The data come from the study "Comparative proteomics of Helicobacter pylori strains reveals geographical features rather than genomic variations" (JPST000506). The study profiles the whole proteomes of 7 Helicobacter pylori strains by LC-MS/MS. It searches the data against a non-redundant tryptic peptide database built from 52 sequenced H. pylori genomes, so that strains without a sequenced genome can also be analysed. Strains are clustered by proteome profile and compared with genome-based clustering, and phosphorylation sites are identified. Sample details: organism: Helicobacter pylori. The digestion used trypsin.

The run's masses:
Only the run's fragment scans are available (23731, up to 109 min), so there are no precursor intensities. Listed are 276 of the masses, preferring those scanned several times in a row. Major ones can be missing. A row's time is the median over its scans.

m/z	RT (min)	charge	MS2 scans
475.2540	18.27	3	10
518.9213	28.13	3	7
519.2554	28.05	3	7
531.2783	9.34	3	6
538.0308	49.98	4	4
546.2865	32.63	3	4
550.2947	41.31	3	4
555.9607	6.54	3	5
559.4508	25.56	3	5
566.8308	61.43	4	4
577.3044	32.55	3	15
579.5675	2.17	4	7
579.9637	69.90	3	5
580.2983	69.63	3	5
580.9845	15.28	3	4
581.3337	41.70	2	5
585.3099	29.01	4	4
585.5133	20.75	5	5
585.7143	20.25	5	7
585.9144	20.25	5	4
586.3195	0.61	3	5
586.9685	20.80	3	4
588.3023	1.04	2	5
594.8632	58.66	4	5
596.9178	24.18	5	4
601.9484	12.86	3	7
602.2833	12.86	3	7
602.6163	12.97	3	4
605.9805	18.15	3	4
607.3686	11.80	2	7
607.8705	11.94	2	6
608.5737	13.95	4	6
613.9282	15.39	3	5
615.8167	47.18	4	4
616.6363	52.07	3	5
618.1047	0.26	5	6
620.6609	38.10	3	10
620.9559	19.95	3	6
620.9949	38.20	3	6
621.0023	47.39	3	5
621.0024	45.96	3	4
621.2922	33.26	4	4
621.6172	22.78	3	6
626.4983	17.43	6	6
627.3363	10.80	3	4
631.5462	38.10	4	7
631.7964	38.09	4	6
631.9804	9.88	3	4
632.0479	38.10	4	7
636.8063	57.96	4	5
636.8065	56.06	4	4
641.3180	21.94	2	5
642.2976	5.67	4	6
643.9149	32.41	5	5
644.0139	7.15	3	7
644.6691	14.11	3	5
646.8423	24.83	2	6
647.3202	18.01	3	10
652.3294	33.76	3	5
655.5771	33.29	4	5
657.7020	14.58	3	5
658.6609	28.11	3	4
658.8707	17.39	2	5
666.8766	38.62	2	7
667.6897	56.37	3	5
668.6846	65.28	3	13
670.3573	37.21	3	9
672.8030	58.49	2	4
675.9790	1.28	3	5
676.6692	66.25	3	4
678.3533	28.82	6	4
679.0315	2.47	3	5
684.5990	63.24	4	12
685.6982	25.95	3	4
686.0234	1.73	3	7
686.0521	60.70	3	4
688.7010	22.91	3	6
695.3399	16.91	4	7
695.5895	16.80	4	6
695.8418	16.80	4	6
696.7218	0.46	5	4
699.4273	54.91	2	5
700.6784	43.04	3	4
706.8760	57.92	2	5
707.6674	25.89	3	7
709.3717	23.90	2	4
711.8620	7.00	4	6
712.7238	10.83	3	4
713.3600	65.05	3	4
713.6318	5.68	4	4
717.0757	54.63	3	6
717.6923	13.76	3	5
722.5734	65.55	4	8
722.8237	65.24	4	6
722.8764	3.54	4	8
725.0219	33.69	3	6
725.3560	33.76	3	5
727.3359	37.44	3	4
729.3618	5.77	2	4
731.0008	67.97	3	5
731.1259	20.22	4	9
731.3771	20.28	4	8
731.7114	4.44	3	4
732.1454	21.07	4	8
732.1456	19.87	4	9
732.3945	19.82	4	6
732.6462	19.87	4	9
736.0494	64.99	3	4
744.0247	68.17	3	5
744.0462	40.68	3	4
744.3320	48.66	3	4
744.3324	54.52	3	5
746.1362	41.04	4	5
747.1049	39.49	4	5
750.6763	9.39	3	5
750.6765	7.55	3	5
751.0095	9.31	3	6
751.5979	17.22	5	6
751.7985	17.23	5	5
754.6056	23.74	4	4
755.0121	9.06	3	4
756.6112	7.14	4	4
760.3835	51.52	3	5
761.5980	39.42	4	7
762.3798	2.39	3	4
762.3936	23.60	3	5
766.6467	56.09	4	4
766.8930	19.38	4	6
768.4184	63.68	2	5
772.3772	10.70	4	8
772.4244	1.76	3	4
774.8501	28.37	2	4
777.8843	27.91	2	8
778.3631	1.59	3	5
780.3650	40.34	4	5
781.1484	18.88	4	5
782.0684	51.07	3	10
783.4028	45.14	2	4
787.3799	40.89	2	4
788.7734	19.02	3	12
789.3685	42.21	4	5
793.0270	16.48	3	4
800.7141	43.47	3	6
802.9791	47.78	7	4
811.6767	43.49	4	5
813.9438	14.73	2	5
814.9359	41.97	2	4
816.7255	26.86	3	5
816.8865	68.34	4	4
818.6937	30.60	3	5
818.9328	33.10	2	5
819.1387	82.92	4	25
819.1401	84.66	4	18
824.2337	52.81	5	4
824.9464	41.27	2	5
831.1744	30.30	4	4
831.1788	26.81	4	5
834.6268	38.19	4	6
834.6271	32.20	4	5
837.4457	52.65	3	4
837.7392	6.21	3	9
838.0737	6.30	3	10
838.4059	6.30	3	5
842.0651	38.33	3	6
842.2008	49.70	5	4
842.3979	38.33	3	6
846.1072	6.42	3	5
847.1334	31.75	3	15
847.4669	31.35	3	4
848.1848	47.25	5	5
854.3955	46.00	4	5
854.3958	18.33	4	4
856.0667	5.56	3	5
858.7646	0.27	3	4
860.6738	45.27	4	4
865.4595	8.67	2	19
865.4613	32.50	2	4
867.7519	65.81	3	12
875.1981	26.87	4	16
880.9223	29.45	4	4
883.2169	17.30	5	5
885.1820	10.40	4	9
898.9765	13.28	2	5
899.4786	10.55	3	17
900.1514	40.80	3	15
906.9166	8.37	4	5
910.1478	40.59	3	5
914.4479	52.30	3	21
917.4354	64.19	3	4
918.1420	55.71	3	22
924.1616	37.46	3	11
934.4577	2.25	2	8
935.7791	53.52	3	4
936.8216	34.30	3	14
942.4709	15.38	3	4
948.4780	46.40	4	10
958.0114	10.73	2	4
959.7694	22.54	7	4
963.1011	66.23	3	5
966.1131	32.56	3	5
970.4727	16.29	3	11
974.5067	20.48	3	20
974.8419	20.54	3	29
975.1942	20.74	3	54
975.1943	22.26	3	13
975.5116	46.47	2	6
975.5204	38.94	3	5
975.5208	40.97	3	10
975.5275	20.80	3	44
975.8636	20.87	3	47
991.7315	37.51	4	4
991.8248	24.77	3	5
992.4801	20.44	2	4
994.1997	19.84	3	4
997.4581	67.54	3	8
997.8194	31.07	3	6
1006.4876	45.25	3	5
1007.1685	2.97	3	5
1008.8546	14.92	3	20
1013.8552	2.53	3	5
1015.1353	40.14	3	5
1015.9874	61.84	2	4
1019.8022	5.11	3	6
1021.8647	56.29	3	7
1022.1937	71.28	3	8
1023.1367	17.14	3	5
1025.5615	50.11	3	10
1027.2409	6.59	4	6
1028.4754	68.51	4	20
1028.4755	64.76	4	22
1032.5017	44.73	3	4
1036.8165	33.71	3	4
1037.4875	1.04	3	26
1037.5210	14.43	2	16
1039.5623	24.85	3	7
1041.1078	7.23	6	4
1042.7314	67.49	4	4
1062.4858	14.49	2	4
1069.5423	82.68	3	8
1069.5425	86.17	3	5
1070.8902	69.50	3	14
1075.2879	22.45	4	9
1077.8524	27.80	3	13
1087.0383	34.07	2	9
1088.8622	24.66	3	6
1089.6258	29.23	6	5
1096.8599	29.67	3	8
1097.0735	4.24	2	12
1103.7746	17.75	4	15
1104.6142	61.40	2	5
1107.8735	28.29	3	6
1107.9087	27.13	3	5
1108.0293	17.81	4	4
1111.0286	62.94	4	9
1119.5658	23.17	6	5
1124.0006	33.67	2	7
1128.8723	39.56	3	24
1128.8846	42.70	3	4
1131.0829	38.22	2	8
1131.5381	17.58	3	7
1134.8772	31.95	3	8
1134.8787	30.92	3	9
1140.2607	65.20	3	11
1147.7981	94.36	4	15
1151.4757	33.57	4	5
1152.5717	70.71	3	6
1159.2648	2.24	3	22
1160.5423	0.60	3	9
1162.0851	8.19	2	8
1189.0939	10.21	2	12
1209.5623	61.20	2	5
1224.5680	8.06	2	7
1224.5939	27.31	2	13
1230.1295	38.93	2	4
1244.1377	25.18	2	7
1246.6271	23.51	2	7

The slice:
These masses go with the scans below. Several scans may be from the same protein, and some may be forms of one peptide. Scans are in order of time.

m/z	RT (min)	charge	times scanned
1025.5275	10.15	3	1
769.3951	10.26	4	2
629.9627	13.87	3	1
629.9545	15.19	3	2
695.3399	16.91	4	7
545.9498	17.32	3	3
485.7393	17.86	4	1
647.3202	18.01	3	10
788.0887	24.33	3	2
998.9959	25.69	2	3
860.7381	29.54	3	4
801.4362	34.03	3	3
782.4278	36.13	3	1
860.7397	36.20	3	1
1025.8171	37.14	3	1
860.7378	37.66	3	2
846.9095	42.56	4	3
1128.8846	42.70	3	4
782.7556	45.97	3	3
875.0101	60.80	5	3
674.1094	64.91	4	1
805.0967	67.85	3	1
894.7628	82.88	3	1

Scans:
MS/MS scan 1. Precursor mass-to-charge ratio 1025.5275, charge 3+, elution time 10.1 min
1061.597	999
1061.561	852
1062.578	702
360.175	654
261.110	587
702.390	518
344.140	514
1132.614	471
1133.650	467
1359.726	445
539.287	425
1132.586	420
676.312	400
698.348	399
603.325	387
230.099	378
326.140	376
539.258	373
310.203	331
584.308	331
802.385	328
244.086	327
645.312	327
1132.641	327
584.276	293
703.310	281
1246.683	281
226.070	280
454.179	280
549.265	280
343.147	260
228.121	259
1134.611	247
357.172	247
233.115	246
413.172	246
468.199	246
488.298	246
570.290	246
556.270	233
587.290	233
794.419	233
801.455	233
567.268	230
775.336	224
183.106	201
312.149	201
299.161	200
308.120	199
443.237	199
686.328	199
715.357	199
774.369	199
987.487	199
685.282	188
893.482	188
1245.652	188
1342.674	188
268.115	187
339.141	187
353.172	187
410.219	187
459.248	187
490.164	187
Best candidate: GALNEVPIVYNQTSTQNIAPYVVDEVLK
How sure: 60%
From: Penicillin binding protein (PBP1, Q8L105), if the peptide is right
Peaks accounted for: b5-NH3 (468.199) | y4 (488.298) | b6-NH3 (567.268) | b6 (584.308) | y5 (603.325) | y6 (702.390) | b8 (794.419) | y7 (801.455) | b9 (893.482) | y9 (1061.597) | y20-NH3++ (1132.586) | y10 (1132.614) | y12 (1359.726)

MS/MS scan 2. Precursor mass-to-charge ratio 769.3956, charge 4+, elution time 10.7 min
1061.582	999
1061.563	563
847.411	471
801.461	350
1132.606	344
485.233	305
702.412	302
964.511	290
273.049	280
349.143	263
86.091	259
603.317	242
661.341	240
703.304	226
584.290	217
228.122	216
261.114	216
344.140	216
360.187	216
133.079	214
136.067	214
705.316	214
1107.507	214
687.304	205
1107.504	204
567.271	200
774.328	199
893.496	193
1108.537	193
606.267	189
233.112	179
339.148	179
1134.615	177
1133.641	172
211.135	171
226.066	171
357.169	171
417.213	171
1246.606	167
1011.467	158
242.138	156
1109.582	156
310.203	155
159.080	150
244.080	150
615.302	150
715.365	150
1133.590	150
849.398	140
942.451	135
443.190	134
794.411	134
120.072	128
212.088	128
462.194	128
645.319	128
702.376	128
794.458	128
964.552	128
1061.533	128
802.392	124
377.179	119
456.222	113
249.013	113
Best candidate: GALNEVPIVYNQTSTQNIAPYVVDEVLK
How sure: 90%
From: Penicillin binding protein (PBP1, Q8L105)
Peaks accounted for: int PYV (360.187) | int VYN (377.179) | b5 (485.233) | b6-NH3 (567.271) | b6 (584.290) | y6 (702.412) | y7 (801.461) | b9 (893.496) | y8 (964.552) | y9 (1061.582) | y10 (1132.606)

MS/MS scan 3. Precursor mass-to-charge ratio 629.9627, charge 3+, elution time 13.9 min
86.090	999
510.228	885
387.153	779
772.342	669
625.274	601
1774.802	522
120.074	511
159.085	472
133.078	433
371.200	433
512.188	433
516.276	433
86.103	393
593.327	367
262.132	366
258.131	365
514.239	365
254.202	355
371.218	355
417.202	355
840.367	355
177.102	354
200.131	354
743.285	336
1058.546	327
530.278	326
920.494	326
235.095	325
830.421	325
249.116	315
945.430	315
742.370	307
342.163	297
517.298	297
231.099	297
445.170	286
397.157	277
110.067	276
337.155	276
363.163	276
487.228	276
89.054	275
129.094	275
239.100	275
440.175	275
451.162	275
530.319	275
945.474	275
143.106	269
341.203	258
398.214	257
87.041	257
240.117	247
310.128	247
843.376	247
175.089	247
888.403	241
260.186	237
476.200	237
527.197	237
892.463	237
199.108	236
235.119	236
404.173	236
Best candidate: INNTHFQFLFDFGMR isolated at M+1
How sure: 30%
From: a variant or close relative of Adhesin (alpA, A0PAR6), if the peptide is right
Peaks accounted for: y5 (625.274) | y6 (772.342)

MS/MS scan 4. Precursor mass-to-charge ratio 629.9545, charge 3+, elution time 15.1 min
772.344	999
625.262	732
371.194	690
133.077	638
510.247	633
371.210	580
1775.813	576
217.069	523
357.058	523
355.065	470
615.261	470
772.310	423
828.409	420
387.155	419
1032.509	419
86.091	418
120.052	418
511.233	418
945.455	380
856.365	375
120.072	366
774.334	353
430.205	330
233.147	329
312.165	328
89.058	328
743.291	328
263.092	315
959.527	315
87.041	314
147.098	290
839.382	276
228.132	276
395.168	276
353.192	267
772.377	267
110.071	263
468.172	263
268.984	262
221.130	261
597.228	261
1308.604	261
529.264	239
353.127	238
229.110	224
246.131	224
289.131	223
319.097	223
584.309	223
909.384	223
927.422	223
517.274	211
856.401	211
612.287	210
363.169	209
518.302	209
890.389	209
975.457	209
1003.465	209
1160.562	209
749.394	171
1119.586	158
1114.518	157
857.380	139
Best candidate: INN(+0.98)THFQFLFDFGMR
How sure: 45%
Close rivals: INNTHFQ(+0.98)FLFDFGMR (confidence 40%); IN(+0.98)NTHFQFLFDFGMR (confidence 10%)
These differ only in where the modification sits.
From: a variant or close relative of Adhesin (alpA, A0PAR6)
Peaks accounted for (first sequence): Imm-H (110.071) | b2 (228.132) | y2-NH3 (289.131) | y4 (510.247) | y6 (772.344) | b7-NH3 (839.382) | b7 (856.401) | b14++ (857.380) | b8 (1003.465) | y8 (1032.509) | y9 (1160.562)

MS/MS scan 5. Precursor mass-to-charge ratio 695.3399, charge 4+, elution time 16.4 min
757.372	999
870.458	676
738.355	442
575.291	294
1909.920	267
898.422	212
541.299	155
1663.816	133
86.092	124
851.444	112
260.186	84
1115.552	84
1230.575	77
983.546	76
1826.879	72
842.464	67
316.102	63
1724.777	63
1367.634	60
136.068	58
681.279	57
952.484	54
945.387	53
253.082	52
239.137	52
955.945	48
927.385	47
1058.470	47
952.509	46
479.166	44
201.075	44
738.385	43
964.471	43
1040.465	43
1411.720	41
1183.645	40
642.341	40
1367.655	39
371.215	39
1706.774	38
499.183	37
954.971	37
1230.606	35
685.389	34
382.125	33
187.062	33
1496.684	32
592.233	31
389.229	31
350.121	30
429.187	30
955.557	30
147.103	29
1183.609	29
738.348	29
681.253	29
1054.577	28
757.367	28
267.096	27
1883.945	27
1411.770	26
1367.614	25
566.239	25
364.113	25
Best candidate: VRLGDTDLIAEVEHDYTIYGEELK
How sure: 99%
From: Urease subunit beta (ureB, P69996)
Peaks accounted for: b5 (541.299) | y5 (575.291) | b6 (642.341) | y6 (738.355) | b7 (757.372) | a8 (842.464) | y7 (851.444) | b8 (870.458) | y15++ (898.422) | y8 (952.509) | y16++ (954.971) | b17-NH3++ (955.945) | b17++ (964.471) | b9 (983.546) | b10 (1054.577) | y9 (1115.552) | b11 (1183.645) | y10 (1230.575) | y11 (1367.655) | b13 (1411.720) | y12 (1496.684) | b15 (1663.816) | y14-H2O (1706.774) | y14 (1724.777) | b16 (1826.879) | b17-H2O (1909.920)

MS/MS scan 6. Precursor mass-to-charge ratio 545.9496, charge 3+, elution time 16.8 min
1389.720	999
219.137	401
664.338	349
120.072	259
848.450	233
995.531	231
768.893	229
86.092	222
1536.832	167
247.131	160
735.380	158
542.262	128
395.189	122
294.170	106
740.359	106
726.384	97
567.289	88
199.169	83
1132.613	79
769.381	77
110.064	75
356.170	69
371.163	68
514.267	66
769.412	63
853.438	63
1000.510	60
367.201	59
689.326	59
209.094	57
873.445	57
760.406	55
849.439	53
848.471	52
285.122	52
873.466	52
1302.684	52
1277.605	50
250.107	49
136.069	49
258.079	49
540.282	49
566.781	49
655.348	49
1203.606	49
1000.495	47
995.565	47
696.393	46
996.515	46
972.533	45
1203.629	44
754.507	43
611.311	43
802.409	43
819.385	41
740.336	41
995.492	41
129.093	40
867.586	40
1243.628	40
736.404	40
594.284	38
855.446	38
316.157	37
Best candidate: VFSVAHFLAPC(+57.02)IFK
How sure: 99%
From: Glycolate oxidase iron-sulfur subunit (ECC12_03865, A0A438PU46)
Peaks accounted for: b3-H2O (316.157) | int AHF (356.170) | precursor-NH3+++ (540.282) | y4 (567.289) | y5 (664.338) | y6 (735.380) | y13-NH3++ (760.406) | y13++ (768.893) | y7 (848.471) | b9 (972.533) | y8 (995.531) | y9 (1132.613) | y10 (1203.629) | y11 (1302.684) | y12 (1389.720) | y13 (1536.832)

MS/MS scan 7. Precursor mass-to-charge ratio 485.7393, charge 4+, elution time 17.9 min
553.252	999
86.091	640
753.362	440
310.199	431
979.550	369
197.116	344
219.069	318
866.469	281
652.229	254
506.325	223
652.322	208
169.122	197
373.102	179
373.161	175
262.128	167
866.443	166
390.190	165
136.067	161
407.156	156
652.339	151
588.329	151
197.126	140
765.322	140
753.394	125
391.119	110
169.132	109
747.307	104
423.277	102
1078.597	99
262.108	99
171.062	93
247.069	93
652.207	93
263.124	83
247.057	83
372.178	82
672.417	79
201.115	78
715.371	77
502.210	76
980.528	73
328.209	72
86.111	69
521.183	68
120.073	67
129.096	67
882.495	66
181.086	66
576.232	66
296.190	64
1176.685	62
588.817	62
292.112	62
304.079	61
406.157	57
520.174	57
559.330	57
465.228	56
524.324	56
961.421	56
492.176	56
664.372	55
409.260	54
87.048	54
Best candidate: DMGSFNIPVIITVYQDK
How sure: 90%
From: Large ribosomal subunit protein uL11 (rplK, P66052)
Peaks accounted for: b2 (247.069) | y3-H2O (372.178) | y3-NH3 (373.161) | y3 (390.190) | b4 (391.119) | b5-H2O (520.174) | y4 (553.252) | y10++ (588.329) | b6 (652.229) | y5 (652.322) | b7-H2O (747.307) | y6 (753.362) | b7 (765.322) | y7 (866.469) | b9 (961.421) | y8 (979.550) | y9 (1078.597)

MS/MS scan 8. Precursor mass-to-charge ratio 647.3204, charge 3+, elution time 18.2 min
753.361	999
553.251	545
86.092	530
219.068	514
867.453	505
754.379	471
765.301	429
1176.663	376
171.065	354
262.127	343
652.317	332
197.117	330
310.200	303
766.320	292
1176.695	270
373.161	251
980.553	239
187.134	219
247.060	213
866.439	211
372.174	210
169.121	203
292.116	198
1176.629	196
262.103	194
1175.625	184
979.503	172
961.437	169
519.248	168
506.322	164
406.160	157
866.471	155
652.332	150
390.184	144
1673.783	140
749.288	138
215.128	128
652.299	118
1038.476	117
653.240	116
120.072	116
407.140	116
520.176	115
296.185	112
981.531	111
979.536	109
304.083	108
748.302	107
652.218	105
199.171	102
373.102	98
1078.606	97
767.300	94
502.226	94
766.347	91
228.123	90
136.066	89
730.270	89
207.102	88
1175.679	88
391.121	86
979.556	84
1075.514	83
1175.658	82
Same neutral mass as scan 7, in a different charge state and at about the same time. The peaks in common include scan 7's b4, b9, y4, y5, y6, y7, y8 and y9.
Best candidate: DMGSFNIPVIITVYQDK
How sure: 90%
From: Large ribosomal subunit protein uL11 (rplK, P66052)
Peaks accounted for: y3-NH3 (373.161) | b4 (391.121) | b5-H2O (520.176) | y4 (553.251) | y5 (652.332) | b7-NH3 (748.302) | y6 (753.361) | y7 (866.471) | b9 (961.437) | y8 (979.536) | y9 (1078.606) | y10 (1175.658)

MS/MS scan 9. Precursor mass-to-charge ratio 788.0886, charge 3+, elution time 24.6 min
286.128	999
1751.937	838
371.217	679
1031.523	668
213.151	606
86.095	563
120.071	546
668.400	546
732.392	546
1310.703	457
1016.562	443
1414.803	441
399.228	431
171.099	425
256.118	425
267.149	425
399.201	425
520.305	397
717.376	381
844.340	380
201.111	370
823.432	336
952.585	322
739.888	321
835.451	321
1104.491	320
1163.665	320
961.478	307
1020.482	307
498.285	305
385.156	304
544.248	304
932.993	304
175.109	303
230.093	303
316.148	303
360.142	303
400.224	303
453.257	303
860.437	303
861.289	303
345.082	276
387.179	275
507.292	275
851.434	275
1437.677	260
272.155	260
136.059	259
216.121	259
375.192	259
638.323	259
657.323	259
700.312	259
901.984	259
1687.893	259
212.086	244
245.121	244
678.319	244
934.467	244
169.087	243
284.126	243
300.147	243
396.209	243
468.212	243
Best candidate: VADLVLWSPAFFGVKPN(+0.98)M(+15.99)IIK
How sure: 65%
From: Urease subunit beta (ureB, P69996), if the peptide is right
Peaks accounted for: Imm-L/I (86.095) | b4 (399.228) | b5 (498.285) | y4 (520.305) | y6 (732.392) | y13++ (739.888) | y16++ (932.993) | y9 (1016.562) | y10 (1163.665) | y11 (1310.703) | y13-CH4SO (1414.803) | y15 (1751.937)

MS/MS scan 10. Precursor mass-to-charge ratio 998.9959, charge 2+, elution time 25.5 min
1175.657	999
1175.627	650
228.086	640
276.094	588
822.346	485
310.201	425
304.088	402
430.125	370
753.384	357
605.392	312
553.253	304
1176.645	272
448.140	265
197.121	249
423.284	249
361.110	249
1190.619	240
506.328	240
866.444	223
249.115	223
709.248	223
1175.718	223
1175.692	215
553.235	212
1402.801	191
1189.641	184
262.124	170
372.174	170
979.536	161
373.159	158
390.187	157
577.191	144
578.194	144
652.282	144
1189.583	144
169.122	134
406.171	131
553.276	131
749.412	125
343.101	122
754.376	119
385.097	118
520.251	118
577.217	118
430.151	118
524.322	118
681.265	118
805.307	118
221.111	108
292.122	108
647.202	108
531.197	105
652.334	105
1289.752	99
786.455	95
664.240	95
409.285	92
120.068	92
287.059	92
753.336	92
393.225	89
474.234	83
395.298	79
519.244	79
Best candidate: (+57.02)-DMGSFNIPVIITVYQDK
How sure: 30%
Close rivals: D(+57.02)MGSFNIPVIITVYQDK (confidence 5%)
These differ only in where the modification sits.
From: Large ribosomal subunit protein uL11 (rplK, P66052), if the peptide is right
Peaks accounted for (first sequence): b3-H2O (343.101) | int GSFN (406.171) | y4 (553.253) | b5-H2O (577.217) | y5 (652.334) | a6 (681.265) | b6 (709.248) | y6 (753.384) | b7-NH3 (805.307) | b7 (822.346) | y8 (979.536) | y10 (1175.657) | y12 (1402.801)

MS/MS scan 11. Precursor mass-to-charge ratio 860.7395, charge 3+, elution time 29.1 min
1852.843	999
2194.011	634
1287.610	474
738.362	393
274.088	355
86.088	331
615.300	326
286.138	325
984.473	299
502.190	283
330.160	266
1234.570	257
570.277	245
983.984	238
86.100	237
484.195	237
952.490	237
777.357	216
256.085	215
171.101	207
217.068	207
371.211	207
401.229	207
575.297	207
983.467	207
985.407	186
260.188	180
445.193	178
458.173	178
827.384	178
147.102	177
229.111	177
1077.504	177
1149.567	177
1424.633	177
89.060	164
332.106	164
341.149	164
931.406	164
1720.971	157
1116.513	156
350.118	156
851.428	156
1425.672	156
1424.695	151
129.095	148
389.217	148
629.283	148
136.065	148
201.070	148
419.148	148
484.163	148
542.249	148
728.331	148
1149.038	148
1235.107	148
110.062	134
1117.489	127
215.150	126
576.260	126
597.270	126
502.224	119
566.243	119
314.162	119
Best candidate: LGDTDLIAEVEHD(+57.02)YTIYGEELK
How sure: 30%
Close rivals: LGDTDLIAEVEH(+57.02)DYTIYGEELK (confidence 10%)
These differ only in where the modification sits.
From: Urease subunit beta (ureB, P69996), if the peptide is right
Peaks accounted for (first sequence): b3 (286.138) | int DTD (332.106) | int DTDL (445.193) | b5-H2O (484.195) | y5 (575.297) | b6 (615.300) | y6 (738.362) | y12++ (777.357) | y8 (952.490) | y16++ (983.467) | y10 (1287.610) | y11 (1424.633) | y15 (1852.843) | y18 (2194.011)

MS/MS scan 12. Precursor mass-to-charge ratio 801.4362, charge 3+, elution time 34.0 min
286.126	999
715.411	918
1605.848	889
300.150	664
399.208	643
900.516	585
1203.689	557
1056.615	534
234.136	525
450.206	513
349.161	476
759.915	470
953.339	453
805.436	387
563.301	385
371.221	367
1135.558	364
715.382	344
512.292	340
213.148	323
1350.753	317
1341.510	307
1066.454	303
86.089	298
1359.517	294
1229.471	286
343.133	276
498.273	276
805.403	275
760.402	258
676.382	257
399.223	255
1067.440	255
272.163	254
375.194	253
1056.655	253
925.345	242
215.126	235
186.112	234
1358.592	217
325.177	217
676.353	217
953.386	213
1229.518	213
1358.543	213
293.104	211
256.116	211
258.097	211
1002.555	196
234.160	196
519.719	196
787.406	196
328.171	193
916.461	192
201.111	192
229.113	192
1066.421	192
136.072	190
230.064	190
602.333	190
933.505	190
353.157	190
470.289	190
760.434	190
Best candidate: VADLVLWSPAFFGVK(+57.02)PNMIIK
How sure: 40%
From: Urease subunit beta (ureB, P69996), if the peptide is right
Peaks accounted for: b4 (399.223) | y10++ (602.333) | y6 (715.411) | y13++ (759.915) | y7 (900.516) | y17++ (1002.555) | y9 (1056.615) | y10 (1203.689) | y11 (1350.753) | y14 (1605.848)

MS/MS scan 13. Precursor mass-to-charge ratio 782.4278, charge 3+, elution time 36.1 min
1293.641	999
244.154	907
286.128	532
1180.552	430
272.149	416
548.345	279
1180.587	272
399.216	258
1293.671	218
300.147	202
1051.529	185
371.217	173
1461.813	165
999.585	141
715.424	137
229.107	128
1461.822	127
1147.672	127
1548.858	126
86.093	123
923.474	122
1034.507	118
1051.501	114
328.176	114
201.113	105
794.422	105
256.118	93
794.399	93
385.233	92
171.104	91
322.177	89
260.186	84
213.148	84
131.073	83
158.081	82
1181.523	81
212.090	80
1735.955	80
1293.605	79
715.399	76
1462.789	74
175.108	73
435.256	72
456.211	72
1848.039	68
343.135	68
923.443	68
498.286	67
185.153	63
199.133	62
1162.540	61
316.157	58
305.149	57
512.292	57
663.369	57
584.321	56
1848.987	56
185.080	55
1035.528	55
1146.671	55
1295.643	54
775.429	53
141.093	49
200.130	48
Best candidate: VADLVLWSPAFFGVKPNMIIK
How sure: 90%
From: Urease subunit beta (ureB, P69996)
Peaks accounted for: y4-NH3++ (244.154) | b4 (399.216) | b5 (498.286) | y6 (715.424) | y9 (999.585) | y10 (1146.671) | y13 (1461.822) | y14 (1548.858) | y16 (1848.039)

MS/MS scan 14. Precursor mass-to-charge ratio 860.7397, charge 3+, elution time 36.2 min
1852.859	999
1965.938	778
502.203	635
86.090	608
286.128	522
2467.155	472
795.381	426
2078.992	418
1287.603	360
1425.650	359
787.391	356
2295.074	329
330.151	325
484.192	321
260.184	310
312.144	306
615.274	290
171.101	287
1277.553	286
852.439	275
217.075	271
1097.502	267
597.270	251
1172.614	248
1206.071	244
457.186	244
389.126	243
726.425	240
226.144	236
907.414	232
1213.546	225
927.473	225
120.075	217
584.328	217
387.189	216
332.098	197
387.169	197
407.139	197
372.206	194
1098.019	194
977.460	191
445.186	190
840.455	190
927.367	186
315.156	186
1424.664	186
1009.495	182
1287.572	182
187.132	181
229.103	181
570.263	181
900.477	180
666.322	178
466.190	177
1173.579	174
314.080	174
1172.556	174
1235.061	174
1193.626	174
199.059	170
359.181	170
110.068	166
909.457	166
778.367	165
Best candidate: LGDTDLIAEVEHDYTIYGE(+57.02)ELK
How sure: 20%
Close rivals: LGDTDLIAEVEHDYTIYGEE(+57.02)LK (confidence 15%)
These differ only in where the modification sits.
From: Urease subunit beta (ureB, P69996), if the peptide is right
Peaks accounted for (first sequence): Imm-H (110.068) | y3-NH3 (372.206) | b4 (387.189) | int GDTD (389.126) | y6-NH3 (778.367) | y6 (795.381) | y10 (1287.603) | y11 (1424.664) | y15 (1852.859) | y16 (1965.938) | y17 (2078.992) | y19 (2295.074) | y21 (2467.155)

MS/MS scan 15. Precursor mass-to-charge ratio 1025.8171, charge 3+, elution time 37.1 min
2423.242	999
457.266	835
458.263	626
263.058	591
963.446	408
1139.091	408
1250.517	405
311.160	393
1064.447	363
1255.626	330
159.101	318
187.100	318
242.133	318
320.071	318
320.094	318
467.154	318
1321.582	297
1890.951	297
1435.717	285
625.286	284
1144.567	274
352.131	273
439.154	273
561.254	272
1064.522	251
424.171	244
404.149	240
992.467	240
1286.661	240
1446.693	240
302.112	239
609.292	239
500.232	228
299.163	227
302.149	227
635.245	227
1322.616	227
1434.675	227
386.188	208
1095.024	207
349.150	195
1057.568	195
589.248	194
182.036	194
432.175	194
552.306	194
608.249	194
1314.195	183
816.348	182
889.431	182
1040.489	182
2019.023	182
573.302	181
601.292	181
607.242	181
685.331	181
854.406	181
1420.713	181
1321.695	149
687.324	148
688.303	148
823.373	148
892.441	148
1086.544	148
Best candidate: SVDM(+15.99)GFFSGIQLAGETFQSTLRDDPNVK
How sure: 60%
From: Adhesin (alpA, A0PAR6), if the peptide is right
Peaks accounted for: b6-H2O (635.245) | y6 (687.324) | y16++ (889.431) | y9 (1057.568) | y20-NH3++ (1086.544) | y11-NH3 (1255.626) | y17 (1890.951) | y18 (2019.023) | y22 (2423.242)

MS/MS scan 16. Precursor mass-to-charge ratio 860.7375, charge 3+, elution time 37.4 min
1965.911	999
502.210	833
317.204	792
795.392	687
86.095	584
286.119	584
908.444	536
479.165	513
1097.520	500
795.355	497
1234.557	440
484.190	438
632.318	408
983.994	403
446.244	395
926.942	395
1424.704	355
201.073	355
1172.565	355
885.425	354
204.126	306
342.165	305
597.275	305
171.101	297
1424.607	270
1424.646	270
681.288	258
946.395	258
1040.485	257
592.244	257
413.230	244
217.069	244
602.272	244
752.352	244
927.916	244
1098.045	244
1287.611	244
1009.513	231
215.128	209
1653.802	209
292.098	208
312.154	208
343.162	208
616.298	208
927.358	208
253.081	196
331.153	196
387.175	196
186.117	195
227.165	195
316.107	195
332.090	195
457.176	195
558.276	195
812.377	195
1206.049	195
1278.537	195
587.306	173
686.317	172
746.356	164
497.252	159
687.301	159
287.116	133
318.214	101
Best candidate: LGDTDLIAEVEHDYTIYGE(+57.02)ELK
How sure: 15%
Close rivals: LGDTDLIAEVEHDYTIYGEE(+57.02)LK (confidence 15%)
These differ only in where the modification sits.
From: Urease subunit beta (ureB, P69996), if the peptide is right
Peaks accounted for (first sequence): Imm-L/I (86.095) | y3-H2O++ (186.117) | b5-H2O (484.190) | b5 (502.210) | y4-NH3 (558.276) | b6-H2O (597.275) | y5 (632.318) | y6 (795.392) | y15++ (926.942) | y8 (1009.513) | y18++ (1097.520) | y9 (1172.565) | y10 (1287.611) | y11 (1424.646) | y16 (1965.911)

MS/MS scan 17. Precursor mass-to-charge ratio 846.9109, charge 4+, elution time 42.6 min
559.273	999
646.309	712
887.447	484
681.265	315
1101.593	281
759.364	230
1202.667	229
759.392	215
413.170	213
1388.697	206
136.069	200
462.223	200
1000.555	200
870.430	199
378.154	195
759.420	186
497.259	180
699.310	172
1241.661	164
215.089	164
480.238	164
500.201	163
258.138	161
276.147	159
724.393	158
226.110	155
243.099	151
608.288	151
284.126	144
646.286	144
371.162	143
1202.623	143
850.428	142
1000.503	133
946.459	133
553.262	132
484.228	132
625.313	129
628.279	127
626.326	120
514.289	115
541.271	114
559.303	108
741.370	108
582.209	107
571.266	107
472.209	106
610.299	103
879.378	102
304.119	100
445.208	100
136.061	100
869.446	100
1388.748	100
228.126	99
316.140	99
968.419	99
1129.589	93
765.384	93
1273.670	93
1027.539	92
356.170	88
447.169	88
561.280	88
Best candidate: VDYYGTPTALNQVGSVMSLDATTLQISPWEK
How sure: 45%
Close rivals: VDYYGTPTALNQVGSVMSLDATTIQISPWEK (confidence 45%)
The I/L forms fit the peaks equally well.
From: Ribosome-recycling factor (frr, P56398)
Peaks accounted for (first sequence): y2-H2O (258.138) | y2 (276.147) | y3-NH3 (445.208) | y3 (462.223) | y4-H2O (541.271) | y4 (559.273) | y5 (646.309) | b6 (699.310) | y6 (759.392) | y7-H2O (869.446) | y7-NH3 (870.430) | b8-H2O (879.378) | y7 (887.447) | b9 (968.419) | y8 (1000.555) | y9 (1101.593) | y10 (1202.623) | y11 (1273.670) | y12 (1388.697)

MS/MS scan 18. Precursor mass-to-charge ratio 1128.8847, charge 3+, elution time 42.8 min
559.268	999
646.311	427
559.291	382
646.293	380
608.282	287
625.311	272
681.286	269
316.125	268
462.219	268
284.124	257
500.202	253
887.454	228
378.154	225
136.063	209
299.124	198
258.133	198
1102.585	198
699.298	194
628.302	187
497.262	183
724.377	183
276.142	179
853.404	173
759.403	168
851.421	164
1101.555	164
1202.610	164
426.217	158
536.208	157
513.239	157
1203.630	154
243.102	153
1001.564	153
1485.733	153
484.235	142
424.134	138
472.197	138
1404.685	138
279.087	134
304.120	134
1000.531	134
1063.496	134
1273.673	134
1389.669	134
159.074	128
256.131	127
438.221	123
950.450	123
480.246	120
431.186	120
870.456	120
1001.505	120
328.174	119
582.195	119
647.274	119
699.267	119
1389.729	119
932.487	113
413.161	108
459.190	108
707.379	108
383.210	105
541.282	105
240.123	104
Best candidate: VDYYGTPTALNQVGSVMSLDATTLQISPWEK
How sure: 30%
Close rivals: VDYYGTPTALNQVGSVMSLDATTIQISPWEK (confidence 30%)
The I/L forms fit the peaks equally well.
From: Ribosome-recycling factor (frr, P56398), if the peptide is right
Peaks accounted for (first sequence): y4-H2O (541.282) | y4 (559.291) | y5-H2O (628.302) | y5 (646.311) | b6-H2O (681.286) | b6 (699.298) | y6 (759.403) | y15-H2O++ (851.421) | y7 (887.454) | y8 (1000.531) | b10-H2O (1063.496) | y11 (1273.673) | b13-H2O (1404.685)

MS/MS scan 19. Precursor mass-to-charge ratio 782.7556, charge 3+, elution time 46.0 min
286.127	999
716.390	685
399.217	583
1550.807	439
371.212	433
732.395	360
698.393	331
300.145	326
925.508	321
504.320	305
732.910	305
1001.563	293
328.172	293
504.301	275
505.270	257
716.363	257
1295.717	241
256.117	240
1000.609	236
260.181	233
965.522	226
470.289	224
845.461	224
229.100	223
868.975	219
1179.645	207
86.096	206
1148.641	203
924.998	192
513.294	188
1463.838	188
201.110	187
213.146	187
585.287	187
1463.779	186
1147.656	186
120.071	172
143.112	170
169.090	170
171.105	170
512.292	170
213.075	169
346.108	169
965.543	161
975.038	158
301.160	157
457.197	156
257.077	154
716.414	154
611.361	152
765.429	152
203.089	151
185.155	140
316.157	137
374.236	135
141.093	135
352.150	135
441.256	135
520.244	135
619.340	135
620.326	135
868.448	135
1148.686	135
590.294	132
Relative to scan 13, this peptide measures about 0.98 Da heavier. Recurring here: that scan's b4. Shifted by that mass: scan 13's y6 to 716.390, y10 to 1147.656.
Best candidate: VADLVLWSPAFFGVKPN(+0.98)MIIK
How sure: 60%
From: Urease subunit beta (ureB, P69996), if the peptide is right
Peaks accounted for: Imm-L/I (86.096) | b4 (399.217) | y4 (504.320) | b6 (611.361) | y5 (619.340) | y6 (716.390) | y15++ (868.448) | y16++ (924.998) | y16++ iso1 (925.508) | y17-H2O++ (965.543) | y10 (1147.656)

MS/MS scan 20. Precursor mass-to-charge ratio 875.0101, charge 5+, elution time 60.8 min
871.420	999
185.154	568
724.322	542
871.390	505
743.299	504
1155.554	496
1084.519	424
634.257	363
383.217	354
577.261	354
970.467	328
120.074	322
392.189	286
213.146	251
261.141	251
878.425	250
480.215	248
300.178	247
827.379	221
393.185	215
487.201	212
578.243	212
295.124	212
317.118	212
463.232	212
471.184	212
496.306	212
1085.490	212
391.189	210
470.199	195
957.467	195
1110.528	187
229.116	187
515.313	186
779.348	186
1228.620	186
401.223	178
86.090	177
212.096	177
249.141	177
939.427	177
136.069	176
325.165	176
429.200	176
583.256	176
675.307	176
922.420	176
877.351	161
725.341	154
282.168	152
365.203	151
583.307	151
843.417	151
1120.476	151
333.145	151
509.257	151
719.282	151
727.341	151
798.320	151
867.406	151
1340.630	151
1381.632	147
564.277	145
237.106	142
Best candidate: VLSTIGSQTNYGTNTNFPNM(+15.99)QQQLTYLNAANVFFNAMNK
How sure: 60%
From: a variant or close relative of Adhesin (alpA, A0PAR6), if the peptide is right
Peaks accounted for: y3 (392.189) | y4 (463.232) | b5-H2O (496.306) | y5 (577.261) | y7 (871.420) | y8 (970.467) | y9 (1084.519) | y10 (1155.554) | y12 (1340.630)

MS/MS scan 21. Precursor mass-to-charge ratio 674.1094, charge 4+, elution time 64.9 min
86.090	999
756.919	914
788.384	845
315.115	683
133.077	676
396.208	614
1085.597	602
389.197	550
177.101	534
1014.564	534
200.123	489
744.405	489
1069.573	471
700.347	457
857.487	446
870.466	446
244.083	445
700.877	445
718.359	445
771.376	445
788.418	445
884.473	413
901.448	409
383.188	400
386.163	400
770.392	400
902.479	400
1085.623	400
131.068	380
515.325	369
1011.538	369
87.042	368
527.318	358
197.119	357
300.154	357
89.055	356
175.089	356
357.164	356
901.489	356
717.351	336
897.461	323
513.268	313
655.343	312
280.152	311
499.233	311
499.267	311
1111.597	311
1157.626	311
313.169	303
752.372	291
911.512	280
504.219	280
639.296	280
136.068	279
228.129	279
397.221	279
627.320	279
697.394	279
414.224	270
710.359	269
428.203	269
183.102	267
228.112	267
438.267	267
Best candidate: LTAGLAGADLANIINEAALLAGRN(+0.98)NQK
How sure: 35%
Close rivals: LTAGLAGADLANIINEAALLAGRNN(+0.98)QK (confidence 10%); LTAGLAGADLANIINEAALLAGRNNQ(+0.98)K (confidence 10%); LTAGLAGADLANIINEAALLAGR(+0.98)NNQK (confidence 5%)
These differ only in where the modification sits.
From: ATP-dependent zinc metalloprotease FtsH (ftsH, P71408), if the peptide is right
Peaks accounted for (first sequence): int ADL (300.154) | int NEAA (386.163) | b5-H2O (438.267) | y9-NH3++ (499.267) | b6 (527.318) | y6-NH3 (700.347) | y6 (717.351) | y14++ (756.919) | b9 (770.392) | y7-NH3 (771.376) | y7 (788.384) | y16++ (870.466) | y8-NH3 (884.473) | y17-NH3++ (897.461) | y8 (901.489) | y19-NH3++ (1011.538) | y9 (1014.564) | y10 (1085.597)

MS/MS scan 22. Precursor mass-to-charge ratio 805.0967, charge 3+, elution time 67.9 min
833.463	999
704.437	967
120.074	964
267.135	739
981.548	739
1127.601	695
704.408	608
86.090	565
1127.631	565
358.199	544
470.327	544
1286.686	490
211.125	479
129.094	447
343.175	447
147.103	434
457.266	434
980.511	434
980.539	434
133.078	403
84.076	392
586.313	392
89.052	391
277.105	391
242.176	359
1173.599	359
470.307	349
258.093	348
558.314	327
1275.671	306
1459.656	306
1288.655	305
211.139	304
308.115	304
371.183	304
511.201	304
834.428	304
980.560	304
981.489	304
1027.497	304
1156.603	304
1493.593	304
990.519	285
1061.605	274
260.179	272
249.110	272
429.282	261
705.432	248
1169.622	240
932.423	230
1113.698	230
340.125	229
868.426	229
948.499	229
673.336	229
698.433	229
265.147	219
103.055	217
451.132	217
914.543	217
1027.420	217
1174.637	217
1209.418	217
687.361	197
Best candidate: KIPLFVESN(+0.98)GSIFFEFSPILK
How sure: 80%
From: 7-carboxy-7-deazaguanine synthase (queE, A0A1Q9J8C4), if the peptide is right
Peaks accounted for: y4 (470.327) | y6 (704.437) | y7 (833.463) | b8 (914.543) | y8 (980.539) | y17++ (981.489) | y9 (1127.601) | b11-NH3 (1156.603) | b11 (1173.599) | b12 (1286.686)

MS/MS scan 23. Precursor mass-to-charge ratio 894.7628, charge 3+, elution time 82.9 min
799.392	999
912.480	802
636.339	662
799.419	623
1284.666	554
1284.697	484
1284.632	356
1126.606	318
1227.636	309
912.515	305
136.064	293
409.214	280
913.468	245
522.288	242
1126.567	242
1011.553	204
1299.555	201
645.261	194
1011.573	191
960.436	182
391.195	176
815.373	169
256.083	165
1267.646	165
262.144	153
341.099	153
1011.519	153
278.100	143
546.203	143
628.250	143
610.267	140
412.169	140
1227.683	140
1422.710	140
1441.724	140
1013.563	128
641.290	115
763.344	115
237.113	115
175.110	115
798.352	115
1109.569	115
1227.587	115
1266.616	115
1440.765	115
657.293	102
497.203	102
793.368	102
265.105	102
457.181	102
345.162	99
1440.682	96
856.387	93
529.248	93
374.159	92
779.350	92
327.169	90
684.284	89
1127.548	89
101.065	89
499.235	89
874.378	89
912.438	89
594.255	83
Best candidate: STQNS(+27.99)VGLYTYGVGTDVLYNIFSR
How sure: 15%
Close rivals: S(+27.99)TQNSVGLYTYGVGTDVLYNIFSR (confidence 10%); ST(+27.99)QNSVGLYTYGVGTDVLYNIFSR (confidence 5%)
These differ only in where the modification sits.
From: a variant or close relative of Adhesin (alpA, A0PAR6), if the peptide is right
Peaks accounted for (first sequence): int LYN (391.195) | y3 (409.214) | b6-NH3 (628.250) | y5 (636.339) | b7-H2O (684.284) | b8-NH3 (798.352) | y6 (799.419) | b8 (815.373) | y7 (912.480) | b9-H2O (960.436) | y8 (1011.553) | y9-NH3 (1109.569) | y20++ (1126.567) | y9 (1126.606) | y10 (1227.636) | y11-NH3 (1267.646) | y11 (1284.666) | y13-H2O (1422.710) | y13 (1440.765)

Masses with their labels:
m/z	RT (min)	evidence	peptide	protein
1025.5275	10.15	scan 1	GALNEVPIVYNQTSTQNIAPYVVDEVLK (uncertain)	PBP1, if the peptide is right
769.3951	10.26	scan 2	GALNEVPIVYNQTSTQNIAPYVVDEVLK	PBP1
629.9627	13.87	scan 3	INNTHFQFLFDFGMR isolated at M+1 (only a guess)	a variant or close relative of alpA, if the peptide is right
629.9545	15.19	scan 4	INN(+0.98)THFQFLFDFGMR (site uncertain)	a variant or close relative of alpA
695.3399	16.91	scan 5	VRLGDTDLIAEVEHDYTIYGEELK	ureB
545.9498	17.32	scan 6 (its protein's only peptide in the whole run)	VFSVAHFLAPC(+57.02)IFK	Glycolate oxidase iron-sulfur subunit (A0A438PU46) (rests on one peptide)
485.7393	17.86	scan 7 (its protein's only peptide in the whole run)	DMGSFNIPVIITVYQDK	rplK (rests on one peptide)
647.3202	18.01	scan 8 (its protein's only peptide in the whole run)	DMGSFNIPVIITVYQDK	rplK (rests on one peptide)
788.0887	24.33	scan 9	VADLVLWSPAFFGVKPN(+0.98)M(+15.99)IIK (uncertain)	ureB, if the peptide is right
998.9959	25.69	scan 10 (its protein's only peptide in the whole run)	(+57.02)-DMGSFNIPVIITVYQDK (only a guess)	rplK, if the peptide is right (rests on one peptide)
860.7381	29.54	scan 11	LGDTDLIAEVEHD(+57.02)YTIYGEELK (only a guess)	ureB, if the peptide is right
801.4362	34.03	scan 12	VADLVLWSPAFFGVK(+57.02)PNMIIK (only a guess)	ureB, if the peptide is right
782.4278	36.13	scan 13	VADLVLWSPAFFGVKPNMIIK	ureB
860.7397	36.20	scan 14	LGDTDLIAEVEHDYTIYGE(+57.02)ELK (only a guess)	ureB, if the peptide is right
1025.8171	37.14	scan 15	SVDM(+15.99)GFFSGIQLAGETFQSTLRDDPNVK (uncertain)	alpA, if the peptide is right
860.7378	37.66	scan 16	LGDTDLIAEVEHDYTIYGE(+57.02)ELK (only a guess)	ureB, if the peptide is right
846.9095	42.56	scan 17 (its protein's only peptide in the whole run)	VDYYGTPTALNQVGSVMSLDATTLQISPWEK (I or L uncertain)	frr (rests on one peptide)
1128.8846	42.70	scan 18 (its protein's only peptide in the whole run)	VDYYGTPTALNQVGSVMSLDATTLQISPWEK (only a guess)	frr, if the peptide is right (rests on one peptide)
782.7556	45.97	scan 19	VADLVLWSPAFFGVKPN(+0.98)MIIK (uncertain)	ureB, if the peptide is right
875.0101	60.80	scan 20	VLSTIGSQTNYGTNTNFPNM(+15.99)QQQLTYLNAANVFFNAMNK (uncertain)	a variant or close relative of alpA, if the peptide is right
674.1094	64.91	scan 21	LTAGLAGADLANIINEAALLAGRN(+0.98)NQK (only a guess)	ftsH, if the peptide is right
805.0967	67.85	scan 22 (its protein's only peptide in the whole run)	KIPLFVESN(+0.98)GSIFFEFSPILK (uncertain)	queE, if the peptide is right (rests on one peptide)
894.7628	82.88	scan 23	STQNS(+27.99)VGLYTYGVGTDVLYNIFSR (only a guess)	a variant or close relative of alpA, if the peptide is right

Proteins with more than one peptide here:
- Scans 5 and 13: 2 peptides of Urease subunit beta (ureB, P69996). These scans cover residues 21-44 and 431-451 of its 569 residues. Scans 9, 11, 12, 14, 16 and 19 may belong here too.